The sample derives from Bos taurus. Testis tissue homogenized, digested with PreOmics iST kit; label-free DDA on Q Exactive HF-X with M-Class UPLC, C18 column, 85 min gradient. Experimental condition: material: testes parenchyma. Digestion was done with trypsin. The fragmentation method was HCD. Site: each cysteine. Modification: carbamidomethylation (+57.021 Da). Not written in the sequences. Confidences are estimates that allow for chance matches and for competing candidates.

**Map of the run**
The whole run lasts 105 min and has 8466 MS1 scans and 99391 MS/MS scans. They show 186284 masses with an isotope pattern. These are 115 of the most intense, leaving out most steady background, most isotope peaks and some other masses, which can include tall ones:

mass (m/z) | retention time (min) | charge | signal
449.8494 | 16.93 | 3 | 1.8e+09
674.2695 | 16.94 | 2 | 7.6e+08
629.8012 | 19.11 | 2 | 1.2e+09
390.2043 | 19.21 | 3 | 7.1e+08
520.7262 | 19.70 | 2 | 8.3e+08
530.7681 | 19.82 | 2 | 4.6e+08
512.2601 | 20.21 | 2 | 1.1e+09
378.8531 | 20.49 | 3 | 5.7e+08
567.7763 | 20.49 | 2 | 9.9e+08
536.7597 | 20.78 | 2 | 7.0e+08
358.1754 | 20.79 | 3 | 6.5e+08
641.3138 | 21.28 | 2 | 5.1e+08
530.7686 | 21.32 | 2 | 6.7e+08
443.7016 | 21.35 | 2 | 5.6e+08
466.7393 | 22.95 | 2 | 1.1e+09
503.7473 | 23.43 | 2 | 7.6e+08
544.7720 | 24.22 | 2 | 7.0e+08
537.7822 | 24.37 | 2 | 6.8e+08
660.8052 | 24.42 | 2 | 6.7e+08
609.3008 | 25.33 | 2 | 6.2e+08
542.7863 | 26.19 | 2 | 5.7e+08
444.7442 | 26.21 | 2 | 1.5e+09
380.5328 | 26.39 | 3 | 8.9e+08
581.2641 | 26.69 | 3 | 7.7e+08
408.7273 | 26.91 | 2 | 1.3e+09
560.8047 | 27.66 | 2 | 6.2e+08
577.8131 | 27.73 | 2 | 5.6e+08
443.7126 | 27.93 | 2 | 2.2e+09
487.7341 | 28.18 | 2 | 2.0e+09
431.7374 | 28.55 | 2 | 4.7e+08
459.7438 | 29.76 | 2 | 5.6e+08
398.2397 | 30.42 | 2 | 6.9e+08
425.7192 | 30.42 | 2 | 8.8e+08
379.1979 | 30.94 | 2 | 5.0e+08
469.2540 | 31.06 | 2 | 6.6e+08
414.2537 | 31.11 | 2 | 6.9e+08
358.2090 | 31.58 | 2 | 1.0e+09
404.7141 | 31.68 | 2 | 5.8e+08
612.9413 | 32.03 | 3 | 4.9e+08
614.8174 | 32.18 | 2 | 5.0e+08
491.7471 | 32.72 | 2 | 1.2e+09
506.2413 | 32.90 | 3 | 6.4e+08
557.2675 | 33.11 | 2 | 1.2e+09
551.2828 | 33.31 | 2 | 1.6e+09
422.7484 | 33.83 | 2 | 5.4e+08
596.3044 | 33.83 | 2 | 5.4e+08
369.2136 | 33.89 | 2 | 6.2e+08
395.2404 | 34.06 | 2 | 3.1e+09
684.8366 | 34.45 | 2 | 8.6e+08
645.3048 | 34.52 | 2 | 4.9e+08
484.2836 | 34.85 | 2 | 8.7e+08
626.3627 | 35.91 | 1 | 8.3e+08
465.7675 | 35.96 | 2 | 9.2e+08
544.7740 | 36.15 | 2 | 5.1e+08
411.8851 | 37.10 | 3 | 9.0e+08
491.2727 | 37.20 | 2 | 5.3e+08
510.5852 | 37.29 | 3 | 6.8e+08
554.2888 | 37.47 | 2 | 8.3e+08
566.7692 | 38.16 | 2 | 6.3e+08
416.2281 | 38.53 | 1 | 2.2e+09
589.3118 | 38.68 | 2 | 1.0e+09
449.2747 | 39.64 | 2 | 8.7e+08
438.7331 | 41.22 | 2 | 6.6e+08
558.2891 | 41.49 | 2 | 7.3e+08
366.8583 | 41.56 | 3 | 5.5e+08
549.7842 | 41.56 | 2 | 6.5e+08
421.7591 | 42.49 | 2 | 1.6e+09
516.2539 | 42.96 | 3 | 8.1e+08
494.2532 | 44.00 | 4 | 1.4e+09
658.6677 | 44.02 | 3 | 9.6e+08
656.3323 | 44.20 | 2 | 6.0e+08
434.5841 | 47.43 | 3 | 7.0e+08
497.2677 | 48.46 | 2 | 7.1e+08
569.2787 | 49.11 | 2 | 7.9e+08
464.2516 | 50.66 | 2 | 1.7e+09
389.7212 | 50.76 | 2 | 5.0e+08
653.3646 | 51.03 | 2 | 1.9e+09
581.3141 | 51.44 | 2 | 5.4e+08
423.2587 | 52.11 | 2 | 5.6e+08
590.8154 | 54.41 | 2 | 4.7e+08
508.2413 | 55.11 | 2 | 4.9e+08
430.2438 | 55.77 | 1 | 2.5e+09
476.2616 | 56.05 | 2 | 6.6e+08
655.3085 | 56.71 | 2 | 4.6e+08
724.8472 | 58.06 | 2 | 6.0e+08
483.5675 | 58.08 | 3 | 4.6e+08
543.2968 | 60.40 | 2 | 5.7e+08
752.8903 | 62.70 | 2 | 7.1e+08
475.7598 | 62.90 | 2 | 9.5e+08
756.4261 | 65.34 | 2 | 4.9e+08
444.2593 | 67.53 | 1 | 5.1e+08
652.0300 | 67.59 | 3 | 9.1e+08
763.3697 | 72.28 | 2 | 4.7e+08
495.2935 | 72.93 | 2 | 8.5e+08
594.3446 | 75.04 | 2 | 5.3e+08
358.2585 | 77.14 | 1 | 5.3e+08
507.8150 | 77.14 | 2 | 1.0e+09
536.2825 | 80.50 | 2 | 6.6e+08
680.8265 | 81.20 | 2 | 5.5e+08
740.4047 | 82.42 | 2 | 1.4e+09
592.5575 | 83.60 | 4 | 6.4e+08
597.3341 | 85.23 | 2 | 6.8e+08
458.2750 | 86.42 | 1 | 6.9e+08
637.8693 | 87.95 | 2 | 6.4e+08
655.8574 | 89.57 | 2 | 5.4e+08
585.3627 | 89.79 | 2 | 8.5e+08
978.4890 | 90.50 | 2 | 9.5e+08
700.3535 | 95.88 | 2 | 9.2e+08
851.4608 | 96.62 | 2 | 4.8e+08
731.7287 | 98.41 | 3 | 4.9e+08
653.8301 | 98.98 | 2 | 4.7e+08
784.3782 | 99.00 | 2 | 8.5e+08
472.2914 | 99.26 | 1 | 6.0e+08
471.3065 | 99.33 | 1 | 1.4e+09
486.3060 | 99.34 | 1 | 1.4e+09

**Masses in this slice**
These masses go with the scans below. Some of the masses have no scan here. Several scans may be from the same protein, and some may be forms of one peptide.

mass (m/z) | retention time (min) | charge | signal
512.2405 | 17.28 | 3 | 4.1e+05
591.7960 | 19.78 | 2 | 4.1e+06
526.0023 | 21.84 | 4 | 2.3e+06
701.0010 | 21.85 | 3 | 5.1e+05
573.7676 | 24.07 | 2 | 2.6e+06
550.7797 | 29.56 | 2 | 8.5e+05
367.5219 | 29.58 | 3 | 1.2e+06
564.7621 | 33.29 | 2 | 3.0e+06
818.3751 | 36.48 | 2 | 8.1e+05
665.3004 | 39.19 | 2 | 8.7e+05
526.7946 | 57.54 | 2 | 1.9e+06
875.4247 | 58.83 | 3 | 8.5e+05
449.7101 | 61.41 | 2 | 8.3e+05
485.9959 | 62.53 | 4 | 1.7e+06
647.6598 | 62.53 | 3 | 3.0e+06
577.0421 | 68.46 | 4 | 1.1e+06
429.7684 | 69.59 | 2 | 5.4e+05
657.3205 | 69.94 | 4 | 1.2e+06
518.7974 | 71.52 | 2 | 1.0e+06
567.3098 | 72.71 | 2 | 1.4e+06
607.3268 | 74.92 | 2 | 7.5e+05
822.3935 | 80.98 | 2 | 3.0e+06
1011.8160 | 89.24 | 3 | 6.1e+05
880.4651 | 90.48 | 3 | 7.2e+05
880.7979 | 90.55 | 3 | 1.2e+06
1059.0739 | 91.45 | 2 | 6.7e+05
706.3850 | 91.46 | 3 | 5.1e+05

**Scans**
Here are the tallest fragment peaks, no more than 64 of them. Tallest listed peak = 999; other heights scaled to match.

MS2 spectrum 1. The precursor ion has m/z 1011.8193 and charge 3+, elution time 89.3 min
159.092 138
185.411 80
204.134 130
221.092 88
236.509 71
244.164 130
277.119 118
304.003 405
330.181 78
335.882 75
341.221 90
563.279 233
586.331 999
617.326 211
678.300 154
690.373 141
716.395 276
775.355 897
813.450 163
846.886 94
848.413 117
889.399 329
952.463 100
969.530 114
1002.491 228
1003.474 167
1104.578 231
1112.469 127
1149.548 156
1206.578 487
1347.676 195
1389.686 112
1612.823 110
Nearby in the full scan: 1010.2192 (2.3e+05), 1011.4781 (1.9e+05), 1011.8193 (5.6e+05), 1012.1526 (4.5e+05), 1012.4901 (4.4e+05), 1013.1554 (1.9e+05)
Best candidate: EFVQLVCPDAGQQAGQVGFLNPN[Deamidated]GSSQGK
Chance of being right: 90%
From: Nuclear factor 1 (NFIA, A0AAA9T9F8)
Explained peaks: 204.134 y2; 277.119 b2; 563.279 y6; 617.326 b5; 678.300 y7; 716.395 b6; 775.355 y8; 889.399 y9; 1002.491 y10; 1149.548 y11; 1206.578 y12

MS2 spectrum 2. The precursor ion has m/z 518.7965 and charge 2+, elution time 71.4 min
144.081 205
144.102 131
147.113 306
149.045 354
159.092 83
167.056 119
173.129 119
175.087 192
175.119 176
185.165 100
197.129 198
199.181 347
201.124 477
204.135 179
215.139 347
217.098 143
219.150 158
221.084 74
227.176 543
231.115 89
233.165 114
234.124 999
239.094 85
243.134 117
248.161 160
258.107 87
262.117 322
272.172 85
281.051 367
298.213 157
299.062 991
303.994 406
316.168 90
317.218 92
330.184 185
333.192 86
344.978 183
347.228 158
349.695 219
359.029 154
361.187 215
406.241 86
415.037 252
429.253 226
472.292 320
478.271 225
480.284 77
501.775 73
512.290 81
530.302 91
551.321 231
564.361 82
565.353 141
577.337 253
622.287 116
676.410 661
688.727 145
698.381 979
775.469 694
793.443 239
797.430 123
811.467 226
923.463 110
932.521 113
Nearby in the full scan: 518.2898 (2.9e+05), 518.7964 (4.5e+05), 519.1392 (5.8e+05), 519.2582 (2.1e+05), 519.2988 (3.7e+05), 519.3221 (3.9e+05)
Best candidate: NFVVVMVTK
Chance of being right: 99%
From: UV excision repair protein RAD23 homolog B (RAD23B, Q29RK4) (or a close relative)
Explained peaks: 147.113 y1; 234.124 a2; 248.161 y2; 262.117 b2; 298.213 VVV internal; 330.184 VVM internal; 333.192 a3; 347.228 y3; 361.187 b3; 429.253 VVVM internal; 478.271 y4; 577.337 y5; 676.410 y6; 775.469 y7

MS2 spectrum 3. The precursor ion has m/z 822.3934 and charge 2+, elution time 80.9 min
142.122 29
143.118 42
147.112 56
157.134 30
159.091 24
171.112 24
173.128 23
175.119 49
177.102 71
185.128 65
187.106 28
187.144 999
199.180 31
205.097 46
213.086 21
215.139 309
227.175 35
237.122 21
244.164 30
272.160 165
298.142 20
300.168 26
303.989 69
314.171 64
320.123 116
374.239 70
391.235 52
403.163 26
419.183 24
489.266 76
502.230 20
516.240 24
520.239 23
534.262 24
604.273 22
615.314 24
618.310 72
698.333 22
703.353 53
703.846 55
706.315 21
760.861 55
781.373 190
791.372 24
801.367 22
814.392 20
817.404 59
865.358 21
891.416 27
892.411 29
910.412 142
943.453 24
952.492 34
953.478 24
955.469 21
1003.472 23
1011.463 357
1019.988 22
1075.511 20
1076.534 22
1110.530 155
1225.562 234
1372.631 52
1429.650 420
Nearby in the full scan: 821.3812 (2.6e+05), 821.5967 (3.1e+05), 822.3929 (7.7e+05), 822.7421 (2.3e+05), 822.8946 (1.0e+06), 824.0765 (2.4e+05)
Best candidate: TIGFDVTEYEDNLK
Chance of being right: 75%
Close rivals: other (25%)
Explained peaks: 143.118 IG-CO internal; 147.112 y1; 171.112 IG internal; 177.102 GF-CO internal; 187.144 a2; 205.097 GF internal; 215.139 b2; 244.164 a3; 272.160 b3; 320.123 GFD internal; 374.239 y3; 489.266 y4; 516.240 b5-H2O; 534.262 b5; 604.273 y10-H2O++; 615.314 b6-H2O; 618.310 y5; 706.315 y12-H2O++; 781.373 y6; 892.411 y7-H2O; 910.412 y7; 1011.463 y8; 1110.530 y9; 1225.562 y10; 1372.631 y11; 1429.650 y12

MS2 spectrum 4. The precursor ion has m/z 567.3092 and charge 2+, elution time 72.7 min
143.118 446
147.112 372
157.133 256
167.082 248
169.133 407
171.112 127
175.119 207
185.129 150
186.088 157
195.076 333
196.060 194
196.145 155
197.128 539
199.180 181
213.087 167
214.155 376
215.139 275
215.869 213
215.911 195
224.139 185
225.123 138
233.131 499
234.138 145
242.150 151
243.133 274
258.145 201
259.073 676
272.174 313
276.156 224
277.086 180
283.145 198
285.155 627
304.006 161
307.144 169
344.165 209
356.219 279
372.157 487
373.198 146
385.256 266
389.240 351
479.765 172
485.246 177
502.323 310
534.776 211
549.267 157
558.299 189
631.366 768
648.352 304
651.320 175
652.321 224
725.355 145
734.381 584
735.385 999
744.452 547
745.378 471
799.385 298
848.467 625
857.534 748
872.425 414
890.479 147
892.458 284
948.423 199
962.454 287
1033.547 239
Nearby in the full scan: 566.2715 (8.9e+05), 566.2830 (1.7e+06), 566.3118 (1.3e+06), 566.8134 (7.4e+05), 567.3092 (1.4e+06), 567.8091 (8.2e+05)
Best candidate: EM[Oxidation]LIEIIEK
Chance of being right: 99%
From: AP-3 complex subunit beta-1 (AP3B1, Q32PG1)
Explained peaks: 147.112 y1; 213.087 b2-CH4SO; 258.145 y2-H2O; 259.073 b2-H2O; 276.156 y2; 277.086 b2; 356.219 LIE internal; 372.157 b3-H2O; 389.240 y3; 485.246 b4-H2O; 502.323 y4; 558.299 parent-H2O++; 631.366 y5; 744.452 y6; 745.378 b6; 857.534 y7

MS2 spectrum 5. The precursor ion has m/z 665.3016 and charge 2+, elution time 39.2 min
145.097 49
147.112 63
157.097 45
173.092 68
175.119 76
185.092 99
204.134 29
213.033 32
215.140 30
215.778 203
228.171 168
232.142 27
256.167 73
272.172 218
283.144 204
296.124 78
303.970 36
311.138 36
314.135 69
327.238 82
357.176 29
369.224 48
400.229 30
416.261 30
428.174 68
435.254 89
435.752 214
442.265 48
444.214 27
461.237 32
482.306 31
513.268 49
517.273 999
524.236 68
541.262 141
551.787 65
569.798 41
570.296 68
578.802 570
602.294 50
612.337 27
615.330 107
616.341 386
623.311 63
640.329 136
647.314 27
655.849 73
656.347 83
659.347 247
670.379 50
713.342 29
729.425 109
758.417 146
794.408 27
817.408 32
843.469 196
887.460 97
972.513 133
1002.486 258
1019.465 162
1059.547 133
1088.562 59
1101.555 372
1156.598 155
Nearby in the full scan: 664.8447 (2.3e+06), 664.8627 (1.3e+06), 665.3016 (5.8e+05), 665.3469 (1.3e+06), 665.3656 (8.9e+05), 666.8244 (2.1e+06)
Best candidate: YFSDN[Deamidated]QLQEGK
Chance of being right: 35%
Close rivals: YFSDNQ[Deamidated]LQEGK (15%); other (50%)
These differ only in where the modification sits.
From: Transgelin-2 (TAGLN2, Q5E9F5), if the peptide is right
Explained peaks for the leading candidate: 147.112 y1; 204.134 y2; 283.144 a2; 311.138 b2; 444.214 y4-NH3; 461.237 y4; 817.408 y7; 1019.465 y9

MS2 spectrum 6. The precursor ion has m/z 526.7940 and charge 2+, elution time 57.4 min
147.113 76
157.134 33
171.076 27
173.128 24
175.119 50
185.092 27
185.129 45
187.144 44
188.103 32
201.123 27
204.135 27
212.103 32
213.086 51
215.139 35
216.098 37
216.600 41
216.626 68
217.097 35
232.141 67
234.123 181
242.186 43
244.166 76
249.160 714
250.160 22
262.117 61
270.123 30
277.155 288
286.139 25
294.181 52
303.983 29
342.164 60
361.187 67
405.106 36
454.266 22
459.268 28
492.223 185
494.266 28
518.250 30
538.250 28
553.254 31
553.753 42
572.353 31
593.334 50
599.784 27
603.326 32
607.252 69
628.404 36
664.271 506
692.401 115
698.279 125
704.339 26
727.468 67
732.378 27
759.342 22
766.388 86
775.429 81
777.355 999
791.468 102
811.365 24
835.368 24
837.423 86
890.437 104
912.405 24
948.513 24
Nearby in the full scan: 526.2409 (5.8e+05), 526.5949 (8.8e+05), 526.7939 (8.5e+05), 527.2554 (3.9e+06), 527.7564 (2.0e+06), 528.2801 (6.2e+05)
Against scan 2, this peptide measures about 15.99 Da heavier. Shared peaks include that scan's b2, b3 and y1. Shifted by that mass: that scan's y4 to 494.266, y5 to 593.334, y6 to 692.401, y7 to 791.468.
Best candidate: NFVVVM[Oxidation]VTK
Chance of being right: 90%
From: UV excision repair protein RAD23 homolog B (RAD23B, Q29RK4) (or a close relative)
Explained peaks: 147.113 y1; 234.123 a2; 262.117 b2; 361.187 b3; 494.266 y4; 593.334 y5; 628.404 y6-CH4SO; 692.401 y6; 727.468 y7-CH4SO; 791.468 y7

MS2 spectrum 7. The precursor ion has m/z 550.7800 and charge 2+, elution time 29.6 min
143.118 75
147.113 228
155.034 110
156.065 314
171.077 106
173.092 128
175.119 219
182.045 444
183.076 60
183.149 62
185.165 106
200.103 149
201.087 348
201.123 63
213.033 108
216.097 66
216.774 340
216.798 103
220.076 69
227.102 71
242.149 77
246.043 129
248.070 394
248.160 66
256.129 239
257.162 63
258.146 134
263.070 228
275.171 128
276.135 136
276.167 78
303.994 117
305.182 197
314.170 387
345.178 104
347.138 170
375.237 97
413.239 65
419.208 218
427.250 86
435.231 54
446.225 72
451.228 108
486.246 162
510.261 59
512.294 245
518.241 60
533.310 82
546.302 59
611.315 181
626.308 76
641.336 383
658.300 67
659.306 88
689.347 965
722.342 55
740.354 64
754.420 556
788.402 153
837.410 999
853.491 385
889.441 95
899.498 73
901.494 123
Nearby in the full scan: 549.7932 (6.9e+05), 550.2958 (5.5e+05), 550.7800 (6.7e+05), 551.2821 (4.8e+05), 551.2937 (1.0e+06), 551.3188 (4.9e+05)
Best candidate: SCVLEHVTR
Chance of being right: 99%
From: Pleckstrin homology domain-containing family O member 2 (PLEKHO2, Q32LQ1)
Explained peaks: 175.119 y1; 220.076 a2; 248.070 b2; 276.167 y2; 347.138 b3; 375.237 y3; 427.250 y7++; 512.294 y4; 641.336 y5; 754.420 y6; 853.491 y7
Likely also present: AELVPSQETK (2+, m/z 551.29): 147.113 y1; 201.087 b2; 248.160 y2; 314.170 b3; 413.239 b4; 689.347 y6; 901.494 y8

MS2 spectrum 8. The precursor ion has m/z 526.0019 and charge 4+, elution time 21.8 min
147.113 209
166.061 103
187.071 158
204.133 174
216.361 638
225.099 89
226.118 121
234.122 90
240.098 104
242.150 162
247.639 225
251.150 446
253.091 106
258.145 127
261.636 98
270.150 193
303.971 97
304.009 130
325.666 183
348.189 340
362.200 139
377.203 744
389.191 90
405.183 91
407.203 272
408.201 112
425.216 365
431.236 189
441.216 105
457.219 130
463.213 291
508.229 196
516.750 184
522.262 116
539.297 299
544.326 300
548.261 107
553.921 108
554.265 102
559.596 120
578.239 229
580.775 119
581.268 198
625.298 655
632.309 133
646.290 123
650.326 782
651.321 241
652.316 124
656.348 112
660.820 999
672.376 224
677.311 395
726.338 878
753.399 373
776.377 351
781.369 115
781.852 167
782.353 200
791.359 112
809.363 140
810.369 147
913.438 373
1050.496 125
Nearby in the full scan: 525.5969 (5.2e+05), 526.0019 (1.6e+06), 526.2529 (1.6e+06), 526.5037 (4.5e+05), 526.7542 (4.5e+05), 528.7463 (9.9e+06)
Best candidate: LHSSPQMAAQHHVVDDGSGK
Chance of being right: 99%
From: Scinderin (SCIN, Q28046)
Explained peaks: 147.113 y1; 204.133 y2; 225.099 HS internal; 226.118 PQ internal; 251.150 b2; 261.636 b5++; 325.666 b6++; 348.189 y4; 407.203 b4-H2O; 408.201 AAQH internal; 425.216 b4; 457.219 y9++; 463.213 y5; 516.750 y10-H2O++; 522.262 b5; 559.596 y16+++; 578.239 y6; 580.775 y11-H2O++; 581.268 y11-NH3++; 625.298 y12++; 632.309 b6-H2O; 650.326 b6; 652.316 y13-NH3++; 660.820 y13++; 677.311 y7; 726.338 y14++; 776.377 y8; 781.369 b7; 781.852 y15-NH3++; 782.353 y15-NH3++ isotope; 913.438 y9; 1050.496 y10

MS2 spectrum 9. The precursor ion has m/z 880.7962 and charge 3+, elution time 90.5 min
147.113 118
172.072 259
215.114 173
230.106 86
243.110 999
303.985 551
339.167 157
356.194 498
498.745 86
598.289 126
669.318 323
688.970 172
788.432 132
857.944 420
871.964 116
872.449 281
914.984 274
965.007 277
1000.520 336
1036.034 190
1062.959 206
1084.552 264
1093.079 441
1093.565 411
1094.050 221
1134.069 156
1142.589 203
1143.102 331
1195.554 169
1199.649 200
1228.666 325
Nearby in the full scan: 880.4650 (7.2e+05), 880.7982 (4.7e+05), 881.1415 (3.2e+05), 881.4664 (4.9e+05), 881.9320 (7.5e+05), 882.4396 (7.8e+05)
Best candidate: NGALVN[Deamidated]AATLGAQETPLHLVASYNSK
Chance of being right: 70%
Close rivals: NGALVNAATLGAQETPLHLVASYNSK via the M+1 peak (20%)
The extra dalton could be deamidation or an isotope peak.
From: Rabankyrin-5 (ANKFY1, A0A3Q1MD15)
Explained peaks for the leading candidate: 147.113 y1; 172.072 b2; 215.114 a3; 243.110 b3; 339.167 b4-NH3; 356.194 b4; 598.289 y5; 669.318 y6; 857.944 y16++; 965.007 y18++; 1000.520 y19++; 1036.034 y20++; 1084.552 y21-H2O++; 1093.565 y21++; 1134.069 y22-H2O++; 1143.102 y22++; 1199.649 y23++; 1228.666 y11

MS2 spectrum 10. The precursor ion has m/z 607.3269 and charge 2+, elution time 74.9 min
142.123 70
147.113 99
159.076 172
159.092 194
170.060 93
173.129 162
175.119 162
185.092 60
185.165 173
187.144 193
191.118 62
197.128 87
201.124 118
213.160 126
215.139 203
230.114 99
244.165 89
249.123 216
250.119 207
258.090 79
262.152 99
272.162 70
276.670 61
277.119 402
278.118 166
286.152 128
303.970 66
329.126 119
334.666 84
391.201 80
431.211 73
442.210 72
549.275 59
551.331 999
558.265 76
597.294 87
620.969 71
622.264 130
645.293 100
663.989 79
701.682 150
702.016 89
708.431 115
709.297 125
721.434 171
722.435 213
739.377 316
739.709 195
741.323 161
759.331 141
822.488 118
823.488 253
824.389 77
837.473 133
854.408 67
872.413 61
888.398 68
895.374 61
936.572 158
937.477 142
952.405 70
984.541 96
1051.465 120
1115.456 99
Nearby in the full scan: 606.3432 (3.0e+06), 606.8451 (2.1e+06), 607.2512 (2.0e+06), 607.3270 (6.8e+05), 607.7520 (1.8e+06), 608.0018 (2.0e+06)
Best candidate: SAAFEYIITAK
Chance of being right: 80%
Close rivals: other (20%)
From: Enoyl-CoA hydratase, mitochondrial (ECHS1, Q58DM8), if the peptide is right
Explained peaks: 147.113 y1; 159.076 b2; 201.124 y2-NH3; 230.114 b3; 708.431 y6; 837.473 y7; 984.541 y8

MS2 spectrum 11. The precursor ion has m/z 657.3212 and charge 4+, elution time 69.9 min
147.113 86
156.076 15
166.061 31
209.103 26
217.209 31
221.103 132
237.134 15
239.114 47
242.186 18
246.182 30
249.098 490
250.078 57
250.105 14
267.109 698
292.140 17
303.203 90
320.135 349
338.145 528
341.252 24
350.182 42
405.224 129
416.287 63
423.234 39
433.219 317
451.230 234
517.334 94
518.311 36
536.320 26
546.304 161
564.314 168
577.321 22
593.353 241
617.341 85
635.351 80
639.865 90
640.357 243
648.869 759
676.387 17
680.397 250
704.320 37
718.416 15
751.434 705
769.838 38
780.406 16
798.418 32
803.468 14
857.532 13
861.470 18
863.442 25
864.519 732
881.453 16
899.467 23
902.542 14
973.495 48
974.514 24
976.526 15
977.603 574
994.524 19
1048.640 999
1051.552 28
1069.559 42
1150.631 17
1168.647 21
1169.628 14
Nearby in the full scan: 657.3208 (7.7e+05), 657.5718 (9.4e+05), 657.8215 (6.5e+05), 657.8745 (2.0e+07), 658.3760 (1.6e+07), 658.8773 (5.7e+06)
Best candidate: VHAIQ[Deamidated]CDVRDPDMVQNAVSETIK
Chance of being right: 55%
Close rivals: other (45%)
From: 2,4-dienoyl-CoA reductase [(3E)-enoyl-CoA-producing], mitochondrial (DECR1, A0A3Q1LNW7), if the peptide is right
Explained peaks: 147.113 y1; 237.134 b2; 242.186 y2-H2O; 577.321 y5; 676.387 y6; 704.320 b12++; 769.838 b13++; 861.470 y8

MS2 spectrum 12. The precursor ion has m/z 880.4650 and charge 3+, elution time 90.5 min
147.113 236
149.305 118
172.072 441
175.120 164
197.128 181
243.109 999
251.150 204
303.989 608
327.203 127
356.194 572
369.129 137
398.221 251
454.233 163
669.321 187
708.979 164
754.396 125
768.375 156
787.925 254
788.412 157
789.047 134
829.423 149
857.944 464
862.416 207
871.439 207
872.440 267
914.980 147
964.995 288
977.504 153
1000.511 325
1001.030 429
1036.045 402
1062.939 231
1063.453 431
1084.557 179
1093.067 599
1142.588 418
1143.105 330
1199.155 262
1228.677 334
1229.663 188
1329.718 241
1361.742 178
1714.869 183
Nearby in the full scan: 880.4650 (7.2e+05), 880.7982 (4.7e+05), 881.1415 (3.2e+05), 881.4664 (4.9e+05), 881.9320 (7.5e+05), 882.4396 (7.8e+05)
Best candidate: NGALVNAATLGAQETPLHLVASYNSK
Chance of being right: 99%
From: Rabankyrin-5 (ANKFY1, A0A3Q1MD15)
Explained peaks: 147.113 y1; 172.072 b2; 243.109 b3; 251.150 LH internal; 327.203 LVN internal; 356.194 b4; 669.321 y6; 829.423 y15++; 857.944 y16++; 871.439 b18-NH3++; 964.995 y18++; 1000.511 y19++; 1036.045 y20++; 1084.557 y21-NH3++; 1093.067 y21++; 1142.588 y22++; 1199.155 y23++; 1228.677 y11; 1329.718 y12; 1714.869 y16

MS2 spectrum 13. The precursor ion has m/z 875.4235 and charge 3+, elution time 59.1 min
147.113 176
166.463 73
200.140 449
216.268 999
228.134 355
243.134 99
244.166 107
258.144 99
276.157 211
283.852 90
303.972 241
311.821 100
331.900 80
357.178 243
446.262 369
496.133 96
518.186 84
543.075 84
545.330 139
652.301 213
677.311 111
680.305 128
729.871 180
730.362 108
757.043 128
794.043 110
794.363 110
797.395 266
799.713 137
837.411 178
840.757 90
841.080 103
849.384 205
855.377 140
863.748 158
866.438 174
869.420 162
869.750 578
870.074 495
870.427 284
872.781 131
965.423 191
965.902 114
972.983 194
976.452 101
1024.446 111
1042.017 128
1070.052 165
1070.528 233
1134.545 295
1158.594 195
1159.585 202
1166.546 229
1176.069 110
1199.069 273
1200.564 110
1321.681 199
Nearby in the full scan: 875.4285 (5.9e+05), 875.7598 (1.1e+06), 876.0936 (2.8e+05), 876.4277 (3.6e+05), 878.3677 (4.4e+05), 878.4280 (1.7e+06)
Best candidate: NLEEGHSSAVAAHYNELQEVGLEK
Chance of being right: 90%
From: mRNA cap guanine-N(7) methyltransferase (RNMT, A6H761)
Explained peaks: 147.113 y1; 200.140 a2; 228.134 b2; 243.134 LE internal; 258.144 y2-H2O; 276.157 y2; 357.178 b3; 446.262 y4; 545.330 y5; 652.301 b13++; 680.305 b6; 729.871 y12++; 799.713 y22+++; 837.411 y23+++; 855.377 b16++; 869.420 parent-H2O+++; 869.750 parent-NH3+++; 972.983 y18++; 1134.545 y21++; 1158.594 y10; 1166.546 b12; 1199.069 y22++; 1321.681 y11

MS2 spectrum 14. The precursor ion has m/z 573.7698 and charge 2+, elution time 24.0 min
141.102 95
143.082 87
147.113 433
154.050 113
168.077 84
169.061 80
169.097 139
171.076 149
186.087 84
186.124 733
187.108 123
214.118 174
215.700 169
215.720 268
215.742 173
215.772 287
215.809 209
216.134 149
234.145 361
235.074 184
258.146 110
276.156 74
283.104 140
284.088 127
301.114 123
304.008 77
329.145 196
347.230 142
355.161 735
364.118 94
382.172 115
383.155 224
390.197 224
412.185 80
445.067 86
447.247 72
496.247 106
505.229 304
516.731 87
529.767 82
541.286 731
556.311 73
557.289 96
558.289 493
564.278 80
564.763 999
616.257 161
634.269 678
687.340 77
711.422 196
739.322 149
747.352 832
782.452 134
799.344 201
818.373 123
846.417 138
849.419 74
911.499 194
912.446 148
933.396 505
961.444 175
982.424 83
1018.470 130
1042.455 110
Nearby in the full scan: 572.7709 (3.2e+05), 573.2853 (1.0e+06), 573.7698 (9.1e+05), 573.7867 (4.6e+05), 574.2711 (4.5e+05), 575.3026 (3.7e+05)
Best candidate: QGDVLEDNEK
Chance of being right: 99%
From: AP-3 complex subunit beta-1 (AP3B1, Q32PG1)
Explained peaks: 147.113 y1; 168.077 b2-H2O; 169.061 b2-NH3; 186.087 b2; 258.146 y2-H2O; 276.156 y2; 283.104 b3-H2O; 284.088 b3-NH3; 301.114 b3; 382.172 b4-H2O; 383.155 b4-NH3; 390.197 y3; 496.247 b5-NH3; 505.229 y4; 564.763 parent-H2O++; 616.257 y5-H2O; 634.269 y5; 739.322 b7-H2O; 747.352 y6; 846.417 y7; 961.444 y8; 982.424 b9-H2O; 1018.470 y9

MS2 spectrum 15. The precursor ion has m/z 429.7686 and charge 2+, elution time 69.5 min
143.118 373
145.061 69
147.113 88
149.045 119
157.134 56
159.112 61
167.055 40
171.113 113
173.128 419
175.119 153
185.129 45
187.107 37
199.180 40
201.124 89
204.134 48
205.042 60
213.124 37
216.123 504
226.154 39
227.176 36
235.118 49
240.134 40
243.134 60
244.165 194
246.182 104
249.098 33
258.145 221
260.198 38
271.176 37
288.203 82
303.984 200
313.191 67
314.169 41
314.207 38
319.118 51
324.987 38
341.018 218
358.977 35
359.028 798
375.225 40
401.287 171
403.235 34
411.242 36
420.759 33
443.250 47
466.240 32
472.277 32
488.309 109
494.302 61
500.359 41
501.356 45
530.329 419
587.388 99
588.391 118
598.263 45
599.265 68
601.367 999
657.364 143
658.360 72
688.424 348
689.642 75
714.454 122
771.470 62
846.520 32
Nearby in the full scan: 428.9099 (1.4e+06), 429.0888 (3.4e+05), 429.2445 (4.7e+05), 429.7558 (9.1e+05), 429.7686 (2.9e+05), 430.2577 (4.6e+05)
Best candidate: GLSLLEVK
Chance of being right: 99%
From: Neuroguidin (NGDN, Q2KII6)
Explained peaks: 143.118 a2; 147.113 y1; 171.113 b2; 240.134 b3-H2O; 246.182 y2; 258.145 b3; 375.225 y3; 420.759 parent-H2O++; 488.309 y4; 688.424 y6
Likely also present: SGLAELLR (2+, m/z 429.76): 145.061 b2; 175.119 y1; 288.203 y2; 401.287 y3; 530.329 y4; 601.367 y5; 714.454 y6; 771.470 y7

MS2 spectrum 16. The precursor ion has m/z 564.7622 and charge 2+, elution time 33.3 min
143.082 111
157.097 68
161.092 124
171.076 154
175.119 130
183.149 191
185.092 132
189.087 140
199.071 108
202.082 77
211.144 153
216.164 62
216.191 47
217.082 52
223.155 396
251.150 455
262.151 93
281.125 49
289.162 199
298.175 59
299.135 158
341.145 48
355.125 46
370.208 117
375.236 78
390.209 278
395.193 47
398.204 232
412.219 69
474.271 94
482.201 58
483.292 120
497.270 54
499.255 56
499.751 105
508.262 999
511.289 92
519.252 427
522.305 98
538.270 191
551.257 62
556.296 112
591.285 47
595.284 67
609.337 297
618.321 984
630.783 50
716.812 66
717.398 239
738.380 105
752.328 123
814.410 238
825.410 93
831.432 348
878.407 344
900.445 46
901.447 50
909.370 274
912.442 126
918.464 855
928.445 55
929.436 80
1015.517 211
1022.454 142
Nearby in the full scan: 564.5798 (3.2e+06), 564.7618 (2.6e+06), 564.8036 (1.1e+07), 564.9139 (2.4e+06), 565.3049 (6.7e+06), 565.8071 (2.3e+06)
Best candidate: ESSSESFISR
Chance of being right: 90%
From: Rabankyrin-5 (ANKFY1, A0A3Q1MD15)
Explained peaks: 175.119 y1; 189.087 a2; 199.071 b2-H2O; 217.082 b2; 262.151 y2; 375.236 y3; 522.305 y4; 609.337 y5; 738.380 y6; 825.410 y7; 912.442 y8

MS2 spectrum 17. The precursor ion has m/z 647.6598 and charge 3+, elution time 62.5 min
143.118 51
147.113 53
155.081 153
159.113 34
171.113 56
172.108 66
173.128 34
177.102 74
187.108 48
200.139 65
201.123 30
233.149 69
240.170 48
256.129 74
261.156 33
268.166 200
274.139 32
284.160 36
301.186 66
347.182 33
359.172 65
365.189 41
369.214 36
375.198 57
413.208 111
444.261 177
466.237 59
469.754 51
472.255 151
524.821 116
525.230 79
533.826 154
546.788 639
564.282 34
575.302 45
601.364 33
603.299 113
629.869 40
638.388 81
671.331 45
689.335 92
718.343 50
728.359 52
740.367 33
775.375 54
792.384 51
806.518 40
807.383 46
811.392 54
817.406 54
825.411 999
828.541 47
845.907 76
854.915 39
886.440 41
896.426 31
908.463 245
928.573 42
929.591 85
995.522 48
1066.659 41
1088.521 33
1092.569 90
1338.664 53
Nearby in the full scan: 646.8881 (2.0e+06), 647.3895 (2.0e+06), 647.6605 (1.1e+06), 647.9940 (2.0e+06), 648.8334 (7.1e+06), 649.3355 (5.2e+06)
Best candidate: VAASHHPPDRPPDPFSTL
Chance of being right: 90%
From: Nuclear factor 1 (NFIA, A0AAA9T9F8)
Explained peaks: 143.118 a2; 171.113 b2; 233.149 y2; 466.237 b5; 575.302 a6; 603.299 b6; 689.335 b13++; 811.392 b15++; 845.907 b16-H2O++; 854.915 b16++; 896.426 b17-H2O++; 1338.664 y12

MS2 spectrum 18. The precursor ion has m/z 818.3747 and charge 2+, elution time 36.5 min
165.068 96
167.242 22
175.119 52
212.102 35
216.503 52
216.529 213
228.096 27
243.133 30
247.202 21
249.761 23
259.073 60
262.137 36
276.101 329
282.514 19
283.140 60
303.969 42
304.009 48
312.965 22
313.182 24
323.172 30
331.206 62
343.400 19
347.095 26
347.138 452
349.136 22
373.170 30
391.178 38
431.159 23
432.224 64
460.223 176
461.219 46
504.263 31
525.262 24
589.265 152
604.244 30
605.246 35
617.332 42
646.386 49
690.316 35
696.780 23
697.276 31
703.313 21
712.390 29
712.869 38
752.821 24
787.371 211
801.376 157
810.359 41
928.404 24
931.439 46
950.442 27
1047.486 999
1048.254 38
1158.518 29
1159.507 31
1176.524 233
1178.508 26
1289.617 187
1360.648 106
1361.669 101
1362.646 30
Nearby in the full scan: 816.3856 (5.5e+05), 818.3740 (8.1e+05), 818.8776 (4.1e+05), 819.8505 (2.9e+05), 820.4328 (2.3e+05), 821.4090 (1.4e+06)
Best candidate: M[Oxidation]QALEPYPANENSR
Chance of being right: 99%
From: mRNA cap guanine-N(7) methyltransferase (RNMT, A6H761)
Explained peaks: 175.119 y1; 212.102 b2-CH4SO; 243.133 LE internal; 259.073 b2-NH3; 276.101 b2; 283.140 b3-CH4SO; 347.138 b3; 460.223 b4; 589.265 b5; 690.316 y6; 787.371 y7; 950.442 y8; 1047.486 y9; 1158.518 y10-H2O; 1159.507 y10-NH3; 1176.524 y10; 1289.617 y11; 1360.648 y12

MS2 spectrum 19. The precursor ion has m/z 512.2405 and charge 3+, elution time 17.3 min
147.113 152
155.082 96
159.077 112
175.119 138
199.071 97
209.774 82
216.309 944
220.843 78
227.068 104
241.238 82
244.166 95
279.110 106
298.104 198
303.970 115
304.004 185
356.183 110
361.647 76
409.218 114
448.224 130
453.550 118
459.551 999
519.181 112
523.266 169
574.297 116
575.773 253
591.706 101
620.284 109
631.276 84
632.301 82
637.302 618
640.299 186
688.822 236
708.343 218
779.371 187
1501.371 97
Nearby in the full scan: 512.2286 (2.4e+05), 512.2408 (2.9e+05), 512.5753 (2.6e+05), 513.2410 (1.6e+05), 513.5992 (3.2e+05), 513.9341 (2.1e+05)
Best candidate: SAPETNSHHGLCPK
Chance of being right: 99%
From: Phosphoprotein membrane anchor with glycosphingolipid microdomains 1 (PAG1, F1MQC1)
Explained peaks: 147.113 y1; 159.077 b2; 244.166 y2; 356.183 y6++; 459.551 y12+++; 574.297 y5; 575.773 y10++; 640.299 y11++; 688.822 y12++

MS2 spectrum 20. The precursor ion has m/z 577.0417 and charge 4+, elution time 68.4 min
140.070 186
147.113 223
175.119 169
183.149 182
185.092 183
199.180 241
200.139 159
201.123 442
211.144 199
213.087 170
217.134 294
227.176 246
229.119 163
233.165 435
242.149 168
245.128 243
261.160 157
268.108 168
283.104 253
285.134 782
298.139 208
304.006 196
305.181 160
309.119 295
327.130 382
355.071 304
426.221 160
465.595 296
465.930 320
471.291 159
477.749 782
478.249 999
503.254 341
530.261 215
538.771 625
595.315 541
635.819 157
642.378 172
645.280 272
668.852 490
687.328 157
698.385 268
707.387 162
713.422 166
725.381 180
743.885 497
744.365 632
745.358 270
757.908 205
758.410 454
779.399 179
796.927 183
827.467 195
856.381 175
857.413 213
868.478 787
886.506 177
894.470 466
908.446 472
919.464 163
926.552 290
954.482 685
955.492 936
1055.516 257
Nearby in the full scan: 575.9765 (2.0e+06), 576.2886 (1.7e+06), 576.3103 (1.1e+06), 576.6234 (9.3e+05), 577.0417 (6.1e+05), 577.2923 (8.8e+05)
Best candidate: AAEAGNEAAALFLATNGAHVNHR
Chance of being right: 90%
From: Rabankyrin-5 (ANKFY1, A0A3Q1MD15)
Explained peaks: 175.119 y1; 426.221 y3; 503.254 y9++; 530.261 y10-NH3++; 538.771 y10++; 595.315 y11++; 668.852 y12++; 725.381 y13++; 856.381 b10

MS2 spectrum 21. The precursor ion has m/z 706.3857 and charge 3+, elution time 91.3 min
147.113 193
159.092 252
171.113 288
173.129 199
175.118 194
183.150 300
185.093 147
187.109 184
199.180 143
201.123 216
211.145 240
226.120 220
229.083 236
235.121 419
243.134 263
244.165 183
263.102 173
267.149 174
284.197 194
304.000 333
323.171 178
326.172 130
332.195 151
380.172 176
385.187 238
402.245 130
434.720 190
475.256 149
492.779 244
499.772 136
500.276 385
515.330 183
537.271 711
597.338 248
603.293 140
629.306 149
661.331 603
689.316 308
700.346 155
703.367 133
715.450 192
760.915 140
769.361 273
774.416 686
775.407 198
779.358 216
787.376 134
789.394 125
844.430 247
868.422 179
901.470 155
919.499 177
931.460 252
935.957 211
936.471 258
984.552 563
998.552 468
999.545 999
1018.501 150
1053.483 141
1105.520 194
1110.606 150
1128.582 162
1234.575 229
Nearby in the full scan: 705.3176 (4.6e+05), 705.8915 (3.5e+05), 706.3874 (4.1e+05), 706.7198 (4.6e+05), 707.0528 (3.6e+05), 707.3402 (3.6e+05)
Best candidate: QLLQNPPAGVDPIIWEQAK
Chance of being right: 90%
From: 54 kDa nucleoporin (NUP54, A0AAA9TE19)
Explained peaks: 147.113 y1; 159.092 imm. W; 201.123 y2-NH3; 226.120 PAG internal; 323.171 PPAG internal; 326.172 DPI internal; 475.256 y4; 492.779 y8++; 537.271 PPAGVD internal; 597.338 b5; 661.331 y5; 760.915 y14++; 774.416 y6; 919.499 b9; 984.552 y8
Likely also present: HTFSGVASVESSSGEAFHVGK (3+, m/z 707.34): 629.306 b6; 700.346 b7; 787.376 b8; 844.430 y8; 931.460 y9; 1018.501 y10; 1234.575 y12

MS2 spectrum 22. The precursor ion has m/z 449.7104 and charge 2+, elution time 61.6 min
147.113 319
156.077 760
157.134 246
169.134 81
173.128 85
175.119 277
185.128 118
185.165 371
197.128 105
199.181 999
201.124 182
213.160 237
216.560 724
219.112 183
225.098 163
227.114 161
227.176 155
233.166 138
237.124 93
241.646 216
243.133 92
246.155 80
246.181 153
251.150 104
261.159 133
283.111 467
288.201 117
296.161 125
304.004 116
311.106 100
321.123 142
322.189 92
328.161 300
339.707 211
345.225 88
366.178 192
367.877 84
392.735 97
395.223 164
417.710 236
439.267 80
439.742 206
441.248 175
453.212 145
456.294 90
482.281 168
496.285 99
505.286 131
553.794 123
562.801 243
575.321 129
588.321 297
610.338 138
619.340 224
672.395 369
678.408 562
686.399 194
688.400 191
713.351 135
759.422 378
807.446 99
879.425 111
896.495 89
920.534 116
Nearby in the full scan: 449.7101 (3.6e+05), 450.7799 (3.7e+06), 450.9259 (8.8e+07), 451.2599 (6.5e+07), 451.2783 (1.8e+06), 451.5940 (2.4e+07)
Best candidate: unassigned

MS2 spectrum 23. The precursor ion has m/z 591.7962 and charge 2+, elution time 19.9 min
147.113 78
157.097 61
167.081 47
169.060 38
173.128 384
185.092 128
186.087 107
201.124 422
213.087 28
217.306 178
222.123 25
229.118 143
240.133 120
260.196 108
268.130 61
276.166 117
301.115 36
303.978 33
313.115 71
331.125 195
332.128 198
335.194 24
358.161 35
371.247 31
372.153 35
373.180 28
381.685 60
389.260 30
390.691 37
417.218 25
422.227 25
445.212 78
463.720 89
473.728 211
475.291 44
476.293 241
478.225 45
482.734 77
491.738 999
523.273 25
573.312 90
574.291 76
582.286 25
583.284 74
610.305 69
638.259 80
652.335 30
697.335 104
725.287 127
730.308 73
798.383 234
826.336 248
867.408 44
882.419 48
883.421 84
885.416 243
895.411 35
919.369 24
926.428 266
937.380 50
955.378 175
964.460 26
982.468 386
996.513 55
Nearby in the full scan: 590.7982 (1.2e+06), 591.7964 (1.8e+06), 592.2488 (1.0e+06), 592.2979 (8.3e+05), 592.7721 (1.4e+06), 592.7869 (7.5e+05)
Best candidate: SLPSTSSTSSTK
Chance of being right: 99%
From: Nuclear factor 1 (NFIA, A0AAA9T9F8)
Explained peaks: 147.113 y1; 157.097 PS-CO internal; 167.081 PS-H2O internal; 173.128 a2; 185.092 PS internal; 201.124 b2; 335.194 y3; 390.691 y8-H2O++; 422.227 y4; 482.734 y10-H2O++; 491.738 y10++; 523.273 y5; 583.284 parent-NH3++; 610.305 y6; 697.335 y7; 798.383 y8; 867.408 y9-H2O; 885.416 y9; 964.460 y10-H2O; 982.468 y10
Likely also present: DLETSCSDTR (2+, m/z 592.25): 229.118 b2; 276.166 y2; 358.161 b3; 478.225 y4; 638.259 y5; 725.287 y6; 826.336 y7; 955.378 y8

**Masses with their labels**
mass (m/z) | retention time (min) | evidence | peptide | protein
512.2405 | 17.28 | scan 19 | SAPETNSHHGLCPK | PAG1
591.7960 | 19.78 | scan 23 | SLPSTSSTSSTK | NFIA
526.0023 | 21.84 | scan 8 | LHSSPQMAAQHHVVDDGSGK | SCIN
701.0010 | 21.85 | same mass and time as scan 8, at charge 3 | LHSSPQMAAQHHVVDDGSGK | SCIN
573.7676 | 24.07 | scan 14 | QGDVLEDNEK | AP3B1
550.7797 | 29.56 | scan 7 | SCVLEHVTR | PLEKHO2
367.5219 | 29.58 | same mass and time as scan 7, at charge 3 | SCVLEHVTR | PLEKHO2
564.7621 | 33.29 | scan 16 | ESSSESFISR | ANKFY1
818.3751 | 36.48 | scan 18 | M[Oxidation]QALEPYPANENSR | RNMT
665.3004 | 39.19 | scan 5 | YFSDN[Deamidated]QLQEGK (only a guess) | TAGLN2, if the peptide is right
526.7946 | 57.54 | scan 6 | NFVVVM[Oxidation]VTK | RAD23B (or a close relative)
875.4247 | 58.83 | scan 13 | NLEEGHSSAVAAHYNELQEVGLEK | RNMT
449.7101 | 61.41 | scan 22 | not assigned | -
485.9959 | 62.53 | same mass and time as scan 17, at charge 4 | VAASHHPPDRPPDPFSTL | NFIA
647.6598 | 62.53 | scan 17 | VAASHHPPDRPPDPFSTL | NFIA
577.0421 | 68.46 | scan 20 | AAEAGNEAAALFLATNGAHVNHR | ANKFY1
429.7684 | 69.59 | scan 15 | GLSLLEVK | NGDN
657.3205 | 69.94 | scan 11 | VHAIQ[Deamidated]CDVRDPDMVQNAVSETIK (uncertain) | DECR1, if the peptide is right
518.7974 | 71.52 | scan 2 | NFVVVMVTK | RAD23B (or a close relative)
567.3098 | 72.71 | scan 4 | EM[Oxidation]LIEIIEK | AP3B1
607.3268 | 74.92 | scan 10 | SAAFEYIITAK (uncertain) | ECHS1, if the peptide is right
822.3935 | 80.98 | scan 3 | TIGFDVTEYEDNLK (uncertain) | -
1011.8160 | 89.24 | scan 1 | EFVQLVCPDAGQQAGQVGFLNPN[Deamidated]GSSQGK | NFIA
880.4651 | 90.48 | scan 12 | NGALVNAATLGAQETPLHLVASYNSK | ANKFY1
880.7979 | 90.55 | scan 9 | NGALVN[Deamidated]AATLGAQETPLHLVASYNSK (uncertain) | ANKFY1
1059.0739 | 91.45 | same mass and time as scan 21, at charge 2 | QLLQNPPAGVDPIIWEQAK | NUP54
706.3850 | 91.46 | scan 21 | QLLQNPPAGVDPIIWEQAK | NUP54

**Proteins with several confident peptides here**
- Scans 1, 17 and 23: 3 peptides of Nuclear factor 1 (NFIA, A0AAA9T9F8). These scans cover residues 265-276, 398-426 and 481-498 of its 498 residues.
- Scans 4 and 14: 2 peptides of AP-3 complex subunit beta-1 (AP3B1, Q32PG1). These scans cover residues 186-194 and 262-271 of its 1084 residues.
- Scans 9, 12, 16 and 20: 3 peptides of Rabankyrin-5 (ANKFY1, A0A3Q1MD15). These scans cover residues 67-76, 334-359 and 488-510 of its 1193 residues.
- Scans 13 and 18: 2 peptides of mRNA cap guanine-N(7) methyltransferase (RNMT, A6H761). These scans cover residues 140-163 and 416-429 of its 477 residues.